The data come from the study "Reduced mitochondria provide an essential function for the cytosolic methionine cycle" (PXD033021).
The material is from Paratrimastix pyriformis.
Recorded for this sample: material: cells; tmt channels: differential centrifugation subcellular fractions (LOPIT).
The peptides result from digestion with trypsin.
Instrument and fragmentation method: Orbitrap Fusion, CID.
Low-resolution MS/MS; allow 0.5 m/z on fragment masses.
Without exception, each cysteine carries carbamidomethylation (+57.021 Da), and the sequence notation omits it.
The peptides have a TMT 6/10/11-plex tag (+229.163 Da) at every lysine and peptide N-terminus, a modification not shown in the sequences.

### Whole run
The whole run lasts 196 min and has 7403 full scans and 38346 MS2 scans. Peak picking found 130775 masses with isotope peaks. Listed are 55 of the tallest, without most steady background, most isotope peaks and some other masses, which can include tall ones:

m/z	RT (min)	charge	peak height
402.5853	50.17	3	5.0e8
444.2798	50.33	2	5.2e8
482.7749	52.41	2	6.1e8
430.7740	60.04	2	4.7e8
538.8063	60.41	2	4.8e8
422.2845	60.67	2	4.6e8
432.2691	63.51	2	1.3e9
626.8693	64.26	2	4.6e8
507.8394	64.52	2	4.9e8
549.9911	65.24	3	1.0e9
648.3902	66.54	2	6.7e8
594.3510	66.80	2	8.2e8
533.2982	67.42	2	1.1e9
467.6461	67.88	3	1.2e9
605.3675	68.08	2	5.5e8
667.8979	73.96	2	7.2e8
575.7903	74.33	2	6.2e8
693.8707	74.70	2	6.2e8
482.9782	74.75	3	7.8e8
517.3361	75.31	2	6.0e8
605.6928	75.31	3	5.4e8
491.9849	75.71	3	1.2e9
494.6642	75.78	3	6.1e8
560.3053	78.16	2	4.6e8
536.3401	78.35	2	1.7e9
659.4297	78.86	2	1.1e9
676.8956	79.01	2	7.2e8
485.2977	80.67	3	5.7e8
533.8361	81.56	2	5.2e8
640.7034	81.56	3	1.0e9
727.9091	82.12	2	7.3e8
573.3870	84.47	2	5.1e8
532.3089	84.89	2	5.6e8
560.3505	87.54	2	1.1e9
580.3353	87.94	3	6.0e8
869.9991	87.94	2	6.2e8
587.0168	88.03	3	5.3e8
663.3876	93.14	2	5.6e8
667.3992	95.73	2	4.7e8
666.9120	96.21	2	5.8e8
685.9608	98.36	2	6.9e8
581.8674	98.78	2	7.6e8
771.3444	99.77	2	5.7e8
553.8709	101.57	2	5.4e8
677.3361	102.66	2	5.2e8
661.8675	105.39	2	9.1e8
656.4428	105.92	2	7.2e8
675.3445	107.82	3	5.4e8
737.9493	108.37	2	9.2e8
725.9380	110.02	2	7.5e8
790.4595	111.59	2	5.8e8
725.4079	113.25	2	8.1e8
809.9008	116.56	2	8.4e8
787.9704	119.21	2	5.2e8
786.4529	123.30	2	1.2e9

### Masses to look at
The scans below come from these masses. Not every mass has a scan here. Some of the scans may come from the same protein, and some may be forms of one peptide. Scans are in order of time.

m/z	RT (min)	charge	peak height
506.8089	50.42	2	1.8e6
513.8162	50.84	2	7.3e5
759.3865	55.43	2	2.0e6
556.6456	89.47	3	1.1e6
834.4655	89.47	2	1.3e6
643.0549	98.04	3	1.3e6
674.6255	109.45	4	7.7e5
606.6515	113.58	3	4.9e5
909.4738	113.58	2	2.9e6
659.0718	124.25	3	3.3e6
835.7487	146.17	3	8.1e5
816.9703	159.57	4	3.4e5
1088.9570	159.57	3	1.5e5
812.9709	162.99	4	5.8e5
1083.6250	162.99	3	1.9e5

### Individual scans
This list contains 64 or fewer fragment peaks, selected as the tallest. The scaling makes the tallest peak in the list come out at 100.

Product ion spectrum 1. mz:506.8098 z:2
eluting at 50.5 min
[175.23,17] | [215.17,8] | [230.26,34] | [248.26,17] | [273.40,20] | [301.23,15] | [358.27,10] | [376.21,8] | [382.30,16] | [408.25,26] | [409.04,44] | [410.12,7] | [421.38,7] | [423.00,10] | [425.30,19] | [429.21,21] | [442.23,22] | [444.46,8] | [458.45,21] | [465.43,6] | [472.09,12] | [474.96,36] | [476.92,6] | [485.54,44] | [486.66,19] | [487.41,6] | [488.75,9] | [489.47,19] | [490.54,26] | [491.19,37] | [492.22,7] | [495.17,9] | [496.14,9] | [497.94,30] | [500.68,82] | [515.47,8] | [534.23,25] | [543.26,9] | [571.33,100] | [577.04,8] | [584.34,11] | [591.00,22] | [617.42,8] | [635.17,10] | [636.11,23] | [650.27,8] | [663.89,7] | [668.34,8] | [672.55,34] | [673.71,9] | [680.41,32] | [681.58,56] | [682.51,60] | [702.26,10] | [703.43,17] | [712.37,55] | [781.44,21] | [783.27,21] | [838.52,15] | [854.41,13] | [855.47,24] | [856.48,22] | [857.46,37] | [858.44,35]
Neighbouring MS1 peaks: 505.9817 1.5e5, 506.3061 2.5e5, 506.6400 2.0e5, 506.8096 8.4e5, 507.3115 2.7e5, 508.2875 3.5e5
Likeliest peptide: AGAAAPLGR
P(correct): 99%
Competing matches: none close
Source protein: Protein kinase domain-containing protein (PAPYR_10027, A0ABQ8U6Y4)
Identified fragments: 175.23: y1, 301.23: b1, 358.27: b2, 429.21: b3, 442.23: y4, 497.94: p-H2O²⁺, 543.26: a5, 571.33: b5, 584.34: y6, 650.27: b6-H2O, 668.34: b6, 712.37: y8, 781.44: b7, 838.52: b8

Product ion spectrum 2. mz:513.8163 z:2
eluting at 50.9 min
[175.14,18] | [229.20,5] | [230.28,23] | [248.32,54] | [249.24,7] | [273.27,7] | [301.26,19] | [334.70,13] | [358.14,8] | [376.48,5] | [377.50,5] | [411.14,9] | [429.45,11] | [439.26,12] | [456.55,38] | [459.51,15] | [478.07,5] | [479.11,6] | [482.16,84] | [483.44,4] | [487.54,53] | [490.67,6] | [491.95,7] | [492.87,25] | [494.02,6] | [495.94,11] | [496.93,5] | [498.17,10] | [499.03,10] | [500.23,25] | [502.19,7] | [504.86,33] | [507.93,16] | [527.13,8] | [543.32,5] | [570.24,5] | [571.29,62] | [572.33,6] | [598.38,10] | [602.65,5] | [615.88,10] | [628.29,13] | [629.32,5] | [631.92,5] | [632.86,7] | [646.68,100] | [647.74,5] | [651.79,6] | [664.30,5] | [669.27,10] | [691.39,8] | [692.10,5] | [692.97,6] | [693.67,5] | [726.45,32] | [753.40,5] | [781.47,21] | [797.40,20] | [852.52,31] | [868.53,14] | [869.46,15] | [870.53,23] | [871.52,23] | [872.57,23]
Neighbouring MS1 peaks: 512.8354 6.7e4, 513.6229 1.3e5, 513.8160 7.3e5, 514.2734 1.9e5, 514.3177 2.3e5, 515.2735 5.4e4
Likeliest peptide: AGAAAPLAR
P(correct): 99%
Competing matches: none close
Source protein: a variant or close relative of Protein kinase domain-containing protein (PAPYR_10027, A0ABQ8U6Y4)
Identified fragments: 175.14: y1, 273.27: a1, 301.26: b1, 358.14: b2, 439.26: y4-NH3, 500.23: b4, 504.86: p-H2O²⁺, 543.32: a5, 571.29: b5, 572.33: b5 isotope, 598.38: y6, 669.27: y7, 726.45: y8, 781.47: b7, 852.52: b8

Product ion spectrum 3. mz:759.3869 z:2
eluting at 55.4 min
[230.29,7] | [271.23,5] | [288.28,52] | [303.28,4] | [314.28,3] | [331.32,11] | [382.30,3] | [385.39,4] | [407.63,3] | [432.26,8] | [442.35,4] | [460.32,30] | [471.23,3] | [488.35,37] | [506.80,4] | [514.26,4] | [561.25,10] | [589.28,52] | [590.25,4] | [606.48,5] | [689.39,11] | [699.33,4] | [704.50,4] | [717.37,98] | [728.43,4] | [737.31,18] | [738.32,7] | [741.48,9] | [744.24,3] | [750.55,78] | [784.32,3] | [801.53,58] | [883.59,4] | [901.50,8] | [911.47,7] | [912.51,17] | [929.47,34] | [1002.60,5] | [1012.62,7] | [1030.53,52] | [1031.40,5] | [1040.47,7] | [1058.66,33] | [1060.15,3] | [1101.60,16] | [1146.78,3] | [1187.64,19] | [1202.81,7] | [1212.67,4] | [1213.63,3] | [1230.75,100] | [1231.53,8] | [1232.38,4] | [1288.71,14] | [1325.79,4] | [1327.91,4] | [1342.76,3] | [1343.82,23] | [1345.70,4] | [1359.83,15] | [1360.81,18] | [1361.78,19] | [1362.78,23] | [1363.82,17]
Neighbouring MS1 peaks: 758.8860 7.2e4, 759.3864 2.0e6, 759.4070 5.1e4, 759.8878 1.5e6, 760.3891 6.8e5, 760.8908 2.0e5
Likeliest peptide: TEEQPSEAELR
P(correct): 99%
Competing matches: none close
Source protein: Protein kinase domain-containing protein (PAPYR_10027, A0ABQ8U6Y4)
Identified fragments: 271.23: y2-NH3, 288.28: y2, 303.28: a1, 331.32: b1, 432.26: a2, 442.35: b2-H2O, 460.32: b2, 471.23: y4-NH3, 488.35: y4, 561.25: a3, 589.28: b3, 590.25: b3 isotope, 689.39: a4, 699.33: b4-H2O, 704.50: y6, 717.37: b4, 750.55: p-H2O²⁺, 801.53: y7, 883.59: b6-H2O, 901.50: b6, 911.47: y8-H2O, 912.51: y8-NH3, 929.47: y8, 1002.60: a7, 1012.62: b7-H2O, 1030.53: b7, 1031.40: b7 isotope, 1058.66: y9, 1101.60: b8, 1187.64: y10, 1212.67: b9-H2O, 1230.75: b9, 1325.79: b10-H2O, 1343.82: b10

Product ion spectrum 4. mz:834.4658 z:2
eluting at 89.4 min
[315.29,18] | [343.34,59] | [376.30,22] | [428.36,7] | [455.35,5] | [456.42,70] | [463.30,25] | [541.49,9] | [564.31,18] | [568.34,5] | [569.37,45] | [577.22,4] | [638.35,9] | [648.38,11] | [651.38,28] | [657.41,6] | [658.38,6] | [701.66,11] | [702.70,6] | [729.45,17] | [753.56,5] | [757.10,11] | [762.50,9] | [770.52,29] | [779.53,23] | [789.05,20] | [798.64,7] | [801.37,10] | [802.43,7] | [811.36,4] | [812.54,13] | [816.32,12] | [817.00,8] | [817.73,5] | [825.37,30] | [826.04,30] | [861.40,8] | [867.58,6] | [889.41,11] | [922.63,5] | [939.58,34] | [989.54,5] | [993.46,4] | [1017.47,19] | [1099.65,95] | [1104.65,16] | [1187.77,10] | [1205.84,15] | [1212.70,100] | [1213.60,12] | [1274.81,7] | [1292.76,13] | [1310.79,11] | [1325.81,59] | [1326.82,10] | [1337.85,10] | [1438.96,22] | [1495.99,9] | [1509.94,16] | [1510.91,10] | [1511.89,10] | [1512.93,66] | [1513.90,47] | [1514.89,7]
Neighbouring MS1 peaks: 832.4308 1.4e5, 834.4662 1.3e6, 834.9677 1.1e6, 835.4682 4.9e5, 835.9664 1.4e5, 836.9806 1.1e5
Likeliest peptide: LILCCQSTSK
P(correct): 99%
Competing matches: none close
Source protein: Replication factor C subunit 3 (PAPYR_2522, A0ABQ8URC9)
Identified fragments: 315.29: a1, 343.34: b1, 376.30: y1, 428.36: a2, 456.42: b2, 463.30: y2, 541.49: a3, 564.31: y3, 569.37: b3, 651.38: y4, 701.66: a4, 729.45: b4, 762.50: y5-NH3, 779.53: y5, 825.37: p-H2O²⁺, 889.41: b5, 922.63: y6-NH3, 939.58: y6, 989.54: a6, 1017.47: b6, 1099.65: y7, 1104.65: b7, 1187.77: b8-H2O, 1205.84: b8, 1212.70: y8, 1213.60: y8 isotope, 1274.81: b9-H2O, 1292.76: b9, 1325.81: y9, 1326.82: y9 isotope

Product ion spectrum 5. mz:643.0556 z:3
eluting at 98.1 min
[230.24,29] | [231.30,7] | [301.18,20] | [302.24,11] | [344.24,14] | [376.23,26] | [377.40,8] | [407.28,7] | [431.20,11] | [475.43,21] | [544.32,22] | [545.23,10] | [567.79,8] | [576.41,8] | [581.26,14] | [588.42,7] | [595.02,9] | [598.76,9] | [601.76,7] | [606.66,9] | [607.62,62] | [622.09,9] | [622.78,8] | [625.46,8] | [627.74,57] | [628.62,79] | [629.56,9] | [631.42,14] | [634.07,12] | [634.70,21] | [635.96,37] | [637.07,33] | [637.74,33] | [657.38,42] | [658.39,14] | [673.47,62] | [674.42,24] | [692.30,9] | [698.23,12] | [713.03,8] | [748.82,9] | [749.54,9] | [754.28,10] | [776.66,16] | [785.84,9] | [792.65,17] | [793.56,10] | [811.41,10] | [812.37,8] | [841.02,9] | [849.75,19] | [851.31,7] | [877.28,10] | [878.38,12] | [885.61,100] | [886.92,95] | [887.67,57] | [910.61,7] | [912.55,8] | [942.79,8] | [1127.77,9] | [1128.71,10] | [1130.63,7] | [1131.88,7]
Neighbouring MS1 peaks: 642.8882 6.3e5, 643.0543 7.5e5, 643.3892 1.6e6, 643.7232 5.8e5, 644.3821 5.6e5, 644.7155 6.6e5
Likeliest peptide: NSLLPGTWRPTVK
P(correct): 99%
Competing matches: none close
Source protein: Ubiquitin-conjugating enzyme e2 d e (PAPYR_8936, A0ABQ8UF62)
Identified fragments: 344.24: b1, 376.23: y1, 377.40: y1 isotope, 431.20: b2, 475.43: y2, 544.32: b3, 545.23: b3 isotope, 576.41: y3, 627.74: b9²⁺, 635.96: y9²⁺, 657.38: b4, 658.39: b4 isotope, 673.47: y4, 674.42: y4 isotope, 692.30: y10²⁺, 776.66: b12²⁺, 792.65: y12²⁺, 811.41: b6, 912.55: b7

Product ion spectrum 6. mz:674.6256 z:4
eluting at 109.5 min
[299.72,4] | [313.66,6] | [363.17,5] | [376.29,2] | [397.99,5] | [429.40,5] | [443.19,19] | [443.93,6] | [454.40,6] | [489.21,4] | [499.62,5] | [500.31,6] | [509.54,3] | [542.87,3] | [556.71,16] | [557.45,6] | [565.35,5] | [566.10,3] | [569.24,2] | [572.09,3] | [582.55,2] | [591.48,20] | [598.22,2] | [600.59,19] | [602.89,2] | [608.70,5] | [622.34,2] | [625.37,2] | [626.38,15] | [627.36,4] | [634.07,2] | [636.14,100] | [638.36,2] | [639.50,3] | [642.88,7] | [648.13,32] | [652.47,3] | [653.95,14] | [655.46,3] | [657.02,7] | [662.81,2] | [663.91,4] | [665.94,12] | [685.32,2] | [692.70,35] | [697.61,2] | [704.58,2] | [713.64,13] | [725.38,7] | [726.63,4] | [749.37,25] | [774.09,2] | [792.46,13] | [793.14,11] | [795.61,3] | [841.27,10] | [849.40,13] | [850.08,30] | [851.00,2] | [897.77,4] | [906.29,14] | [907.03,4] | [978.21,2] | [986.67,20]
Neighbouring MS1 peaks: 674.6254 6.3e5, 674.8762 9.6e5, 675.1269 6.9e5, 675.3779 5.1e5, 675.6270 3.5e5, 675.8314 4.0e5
Compared with scan 5, this peptide measures about 768.33 Da heavier. The peaks in common include that scan's y1, y9²⁺, y10²⁺ and y12²⁺.
Likeliest peptide: DGSHVCLNSLLPGTWRPTVK
P(correct): 99%
Competing matches: none close
Source protein: Ubiquitin-conjugating enzyme e2 d e (PAPYR_8936, A0ABQ8UF62)
Identified fragments: 376.29: y1, 443.19: b6²⁺, 489.21: b3, 556.71: b8²⁺, 600.59: b9²⁺, 626.38: b4, 627.36: b4 isotope, 636.14: y9²⁺, 648.13: b10-H2O²⁺, 655.46: y4-H2O, 692.70: y10²⁺, 713.64: b11²⁺, 725.38: b5, 749.37: y11²⁺, 792.46: y12²⁺, 841.27: b14²⁺ or y13-NH3²⁺, 849.40: y13²⁺, 906.29: y14²⁺

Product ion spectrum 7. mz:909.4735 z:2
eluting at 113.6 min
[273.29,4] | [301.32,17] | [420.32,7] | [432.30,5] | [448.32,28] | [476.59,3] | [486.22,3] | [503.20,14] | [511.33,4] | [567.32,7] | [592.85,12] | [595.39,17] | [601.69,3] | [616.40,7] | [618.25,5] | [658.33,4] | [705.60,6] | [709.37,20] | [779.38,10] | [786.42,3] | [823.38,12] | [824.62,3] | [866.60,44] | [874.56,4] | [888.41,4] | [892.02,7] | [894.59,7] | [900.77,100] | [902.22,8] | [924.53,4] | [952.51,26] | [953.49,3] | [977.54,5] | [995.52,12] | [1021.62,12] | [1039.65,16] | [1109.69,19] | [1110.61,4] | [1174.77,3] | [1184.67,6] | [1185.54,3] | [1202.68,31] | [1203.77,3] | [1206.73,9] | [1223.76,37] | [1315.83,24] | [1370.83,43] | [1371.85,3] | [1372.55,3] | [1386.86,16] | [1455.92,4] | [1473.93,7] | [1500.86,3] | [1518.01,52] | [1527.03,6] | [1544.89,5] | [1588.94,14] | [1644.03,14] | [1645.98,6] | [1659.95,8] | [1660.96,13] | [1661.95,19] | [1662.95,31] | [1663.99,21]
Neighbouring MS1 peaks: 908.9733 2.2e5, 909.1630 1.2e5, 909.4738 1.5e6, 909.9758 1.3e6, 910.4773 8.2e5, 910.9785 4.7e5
Likeliest peptide: AFFNNESYIASAVR
P(correct): 99%
Competing matches: none close
Source protein: Protein kinase domain-containing protein (PAPYR_10027, A0ABQ8U6Y4)
Identified fragments: 273.29: a1, 301.32: b1, 420.32: a2, 432.30: y4, 448.32: b2, 503.20: y5, 567.32: a3, 595.39: b3, 616.40: y6, 709.37: b4, 779.38: y7, 823.38: b5, 866.60: y8, 900.77: p-H2O²⁺, 924.53: a6, 952.51: b6, 953.49: b6 isotope, 977.54: y9-H2O, 995.52: y9, 1021.62: b7-H2O, 1039.65: b7, 1109.69: y10, 1110.61: y10 isotope, 1174.77: a8, 1184.67: b8-H2O, 1202.68: b8, 1203.77: b8 isotope, 1206.73: y11-NH3, 1223.76: y11, 1315.83: b9, 1370.83: y12, 1371.85: y12 isotope, 1386.86: b10, 1455.92: b11-H2O, 1473.93: b11, 1500.86: y13-NH3, 1518.01: y13, 1527.03: b12-H2O, 1544.89: b12, 1644.03: b13

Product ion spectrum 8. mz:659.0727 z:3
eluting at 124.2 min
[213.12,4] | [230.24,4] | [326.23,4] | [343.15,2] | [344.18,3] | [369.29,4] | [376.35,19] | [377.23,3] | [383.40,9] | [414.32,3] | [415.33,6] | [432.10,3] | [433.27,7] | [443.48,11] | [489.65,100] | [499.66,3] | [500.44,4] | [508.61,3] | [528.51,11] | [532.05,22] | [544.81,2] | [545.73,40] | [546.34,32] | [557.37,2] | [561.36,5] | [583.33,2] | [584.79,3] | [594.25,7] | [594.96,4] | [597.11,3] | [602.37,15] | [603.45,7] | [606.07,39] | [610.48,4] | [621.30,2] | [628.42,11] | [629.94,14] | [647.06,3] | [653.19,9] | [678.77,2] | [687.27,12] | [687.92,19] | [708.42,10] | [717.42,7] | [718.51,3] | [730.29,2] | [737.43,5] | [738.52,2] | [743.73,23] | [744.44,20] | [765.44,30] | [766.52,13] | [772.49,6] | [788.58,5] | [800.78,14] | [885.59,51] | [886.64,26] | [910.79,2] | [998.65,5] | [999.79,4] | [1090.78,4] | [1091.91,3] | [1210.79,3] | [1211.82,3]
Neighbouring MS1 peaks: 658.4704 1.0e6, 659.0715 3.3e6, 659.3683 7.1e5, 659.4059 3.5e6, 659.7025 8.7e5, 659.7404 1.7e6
Likeliest peptide: LLTAHPDLPADLLK
P(correct): 99%
Competing matches: none close
Source protein: Protein kinase domain-containing protein (PAPYR_10027, A0ABQ8U6Y4)
Identified fragments: 343.15: b1, 376.35: y1, 377.23: y1 isotope, 383.40: b5²⁺, 443.48: y6²⁺, 489.65: b7²⁺ or y2, 545.73: b8²⁺, 602.37: y3, 603.45: y3 isotope, 606.07: y9²⁺, 610.48: b4-H2O, 628.42: b4, 629.94: b10²⁺, 653.19: p-H2O³⁺, 687.27: b11²⁺, 717.42: y4, 718.51: y4 isotope, 743.73: b12²⁺, 765.44: b5, 766.52: b5 isotope, 788.58: y5, 800.78: b13²⁺, 885.59: y6, 886.64: y6 isotope, 998.65: y7, 999.79: y7 isotope, 1090.78: b8, 1091.91: b8 isotope, 1210.79: y9, 1211.82: y9 isotope

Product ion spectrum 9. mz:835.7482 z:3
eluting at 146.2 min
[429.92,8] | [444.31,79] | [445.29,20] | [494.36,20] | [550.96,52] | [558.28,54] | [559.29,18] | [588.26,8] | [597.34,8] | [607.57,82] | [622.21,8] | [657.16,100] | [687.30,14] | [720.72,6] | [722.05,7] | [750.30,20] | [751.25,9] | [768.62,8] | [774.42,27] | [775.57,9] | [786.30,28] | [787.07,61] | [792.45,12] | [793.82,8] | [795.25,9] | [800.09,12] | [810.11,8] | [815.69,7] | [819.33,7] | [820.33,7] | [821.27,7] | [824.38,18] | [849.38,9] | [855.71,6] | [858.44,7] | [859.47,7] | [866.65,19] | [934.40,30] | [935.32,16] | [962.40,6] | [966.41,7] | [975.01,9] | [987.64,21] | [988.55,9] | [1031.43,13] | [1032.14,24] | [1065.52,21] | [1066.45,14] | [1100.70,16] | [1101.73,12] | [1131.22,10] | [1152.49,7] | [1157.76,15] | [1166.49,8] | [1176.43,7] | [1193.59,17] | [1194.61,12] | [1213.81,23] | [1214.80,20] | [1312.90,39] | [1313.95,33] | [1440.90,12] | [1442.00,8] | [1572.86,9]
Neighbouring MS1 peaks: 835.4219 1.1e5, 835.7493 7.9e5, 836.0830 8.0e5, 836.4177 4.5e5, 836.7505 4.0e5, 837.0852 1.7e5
Likeliest peptide: GAGGDSLAELLVQMCSENPTAR
P(correct): 99%
Competing matches: none close
Source protein: Protein kinase domain-containing protein (PAPYR_10027, A0ABQ8U6Y4)
Identified fragments: 429.92: b8²⁺, 444.31: y4, 445.29: y4 isotope, 550.96: b10²⁺, 558.28: y5, 559.29: y5 isotope, 597.34: y10²⁺, 607.57: b11²⁺, 657.16: b12²⁺, 687.30: y6, 774.42: y7, 775.57: y7 isotope, 786.30: b14²⁺, 815.69: y14-H2O²⁺, 824.38: y14²⁺, 858.44: b8, 866.65: b15²⁺, 934.40: y8, 935.32: y8 isotope, 987.64: b9, 988.55: b9 isotope, 1031.43: b18²⁺, 1065.52: y9, 1066.45: y9 isotope, 1100.70: b10, 1101.73: b10 isotope, 1166.49: b21²⁺, 1176.43: y10-NH3, 1193.59: y10, 1194.61: y10 isotope, 1213.81: b11, 1214.80: b11 isotope, 1312.90: b12, 1313.95: b12 isotope, 1440.90: b13, 1442.00: b13 isotope

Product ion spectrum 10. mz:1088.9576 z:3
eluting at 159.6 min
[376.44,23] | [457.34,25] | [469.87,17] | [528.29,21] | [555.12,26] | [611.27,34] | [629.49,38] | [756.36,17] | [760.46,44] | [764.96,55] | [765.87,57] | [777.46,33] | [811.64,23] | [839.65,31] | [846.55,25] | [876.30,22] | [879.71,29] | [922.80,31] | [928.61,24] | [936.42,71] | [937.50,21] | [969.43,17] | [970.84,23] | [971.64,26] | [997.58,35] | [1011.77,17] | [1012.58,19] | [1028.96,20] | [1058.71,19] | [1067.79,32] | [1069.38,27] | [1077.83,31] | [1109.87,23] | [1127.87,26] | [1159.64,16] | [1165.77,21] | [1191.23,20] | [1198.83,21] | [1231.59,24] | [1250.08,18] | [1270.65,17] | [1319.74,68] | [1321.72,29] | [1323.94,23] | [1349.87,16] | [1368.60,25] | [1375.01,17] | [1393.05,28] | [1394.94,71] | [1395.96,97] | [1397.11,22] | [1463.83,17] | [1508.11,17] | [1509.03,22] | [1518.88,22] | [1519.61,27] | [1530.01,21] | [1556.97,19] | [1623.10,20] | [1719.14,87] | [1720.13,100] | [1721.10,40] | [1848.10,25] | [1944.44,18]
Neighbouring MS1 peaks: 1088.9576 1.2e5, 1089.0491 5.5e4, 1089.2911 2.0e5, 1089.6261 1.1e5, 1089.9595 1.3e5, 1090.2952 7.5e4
Likeliest peptide: AGVATPLVGLLTSHPNLPATNPALAEELLR
P(correct): 90%
Competing matches: none close
Source protein: Protein kinase domain-containing protein (PAPYR_10027, A0ABQ8U6Y4)
Identified fragments: 457.34: b3, 528.29: b4, 629.49: b5, 811.64: y15²⁺ or a7, 839.65: b7, 879.71: b16²⁺ or y25³⁺, 928.61: y17²⁺, 936.42: b17²⁺, 1011.77: y9, 1127.87: b21²⁺, 1270.65: y24²⁺, 1368.60: b26²⁺, 1394.94: y13, 1395.96: y27-H2O²⁺, 1508.11: y14, 1719.14: y16, 1720.13: y16 isotope

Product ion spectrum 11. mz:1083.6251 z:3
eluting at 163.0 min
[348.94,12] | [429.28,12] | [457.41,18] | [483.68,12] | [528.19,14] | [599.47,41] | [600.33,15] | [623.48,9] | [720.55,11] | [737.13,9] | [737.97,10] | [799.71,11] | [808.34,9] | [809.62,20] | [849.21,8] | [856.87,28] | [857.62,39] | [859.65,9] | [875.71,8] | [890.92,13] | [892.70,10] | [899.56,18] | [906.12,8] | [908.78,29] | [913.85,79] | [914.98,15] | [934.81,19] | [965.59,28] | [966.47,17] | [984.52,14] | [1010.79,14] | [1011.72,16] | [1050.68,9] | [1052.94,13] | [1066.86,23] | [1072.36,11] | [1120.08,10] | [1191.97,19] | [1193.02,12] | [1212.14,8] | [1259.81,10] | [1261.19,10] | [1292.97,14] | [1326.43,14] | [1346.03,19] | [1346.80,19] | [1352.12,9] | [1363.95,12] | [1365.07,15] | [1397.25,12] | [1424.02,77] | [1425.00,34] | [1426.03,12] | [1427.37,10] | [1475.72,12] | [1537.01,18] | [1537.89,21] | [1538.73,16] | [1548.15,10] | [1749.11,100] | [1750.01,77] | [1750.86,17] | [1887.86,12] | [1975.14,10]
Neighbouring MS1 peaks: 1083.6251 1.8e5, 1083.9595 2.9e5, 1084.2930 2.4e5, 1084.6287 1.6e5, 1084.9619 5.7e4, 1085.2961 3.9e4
Likeliest peptide: AGVAAPLVGLLTAHPDLPTTNPALAEQLLR
P(correct): 99%
Competing matches: none close
Source protein: Protein kinase domain-containing protein (PAPYR_10027, A0ABQ8U6Y4)
Identified fragments: 457.41: b3, 599.47: b5, 600.33: b5 isotope, 799.71: b15²⁺, 809.62: b7, 908.78: b8, 913.85: b17²⁺, 934.81: y17-H2O²⁺, 965.59: b9, 966.47: b9 isotope, 1010.79: y9, 1191.97: b11, 1193.02: b11 isotope, 1261.19: b24²⁺, 1292.97: b12, 1346.03: b13-H2O, 1352.12: b26-H2O²⁺, 1363.95: b13, 1397.25: y27²⁺, 1424.02: y13, 1537.01: y14, 1537.89: b29²⁺, 1749.11: y16, 1750.01: y16 isotope

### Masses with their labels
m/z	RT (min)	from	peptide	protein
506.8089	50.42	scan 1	AGAAAPLGR	Protein kinase domain-containing protein (A0ABQ8U6Y4)
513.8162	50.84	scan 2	AGAAAPLAR	a variant or close relative of Protein kinase domain-containing protein (A0ABQ8U6Y4)
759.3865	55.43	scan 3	TEEQPSEAELR	Protein kinase domain-containing protein (A0ABQ8U6Y4)
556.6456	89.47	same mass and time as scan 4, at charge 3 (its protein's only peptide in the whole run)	LILCCQSTSK	Replication factor C subunit 3 (A0ABQ8URC9) (rests on one peptide)
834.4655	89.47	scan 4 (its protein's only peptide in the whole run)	LILCCQSTSK	Replication factor C subunit 3 (A0ABQ8URC9) (rests on one peptide)
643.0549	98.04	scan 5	NSLLPGTWRPTVK	Ubiquitin-conjugating enzyme e2 d e (A0ABQ8UF62)
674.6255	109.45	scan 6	DGSHVCLNSLLPGTWRPTVK	Ubiquitin-conjugating enzyme e2 d e (A0ABQ8UF62)
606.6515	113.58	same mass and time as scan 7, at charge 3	AFFNNESYIASAVR	Protein kinase domain-containing protein (A0ABQ8U6Y4)
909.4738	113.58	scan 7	AFFNNESYIASAVR	Protein kinase domain-containing protein (A0ABQ8U6Y4)
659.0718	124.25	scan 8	LLTAHPDLPADLLK	Protein kinase domain-containing protein (A0ABQ8U6Y4)
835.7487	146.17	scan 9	GAGGDSLAELLVQMCSENPTAR	Protein kinase domain-containing protein (A0ABQ8U6Y4)
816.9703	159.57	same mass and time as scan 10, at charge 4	AGVATPLVGLLTSHPNLPATNPALAEELLR	Protein kinase domain-containing protein (A0ABQ8U6Y4)
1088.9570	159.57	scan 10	AGVATPLVGLLTSHPNLPATNPALAEELLR	Protein kinase domain-containing protein (A0ABQ8U6Y4)
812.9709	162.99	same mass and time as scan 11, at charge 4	AGVAAPLVGLLTAHPDLPTTNPALAEQLLR	Protein kinase domain-containing protein (A0ABQ8U6Y4)
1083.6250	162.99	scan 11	AGVAAPLVGLLTAHPDLPTTNPALAEQLLR	Protein kinase domain-containing protein (A0ABQ8U6Y4)

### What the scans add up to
- Scans 1, 2, 3, 7, 8, 9, 10 and 11: 8 peptides of Protein kinase domain-containing protein (PAPYR_10027, A0ABQ8U6Y4) or of its close relatives.
- Scans 5 and 6: 2 peptides of Ubiquitin-conjugating enzyme e2 d e (PAPYR_8936, A0ABQ8UF62). These scans cover residues 83-102 of its 151 residues.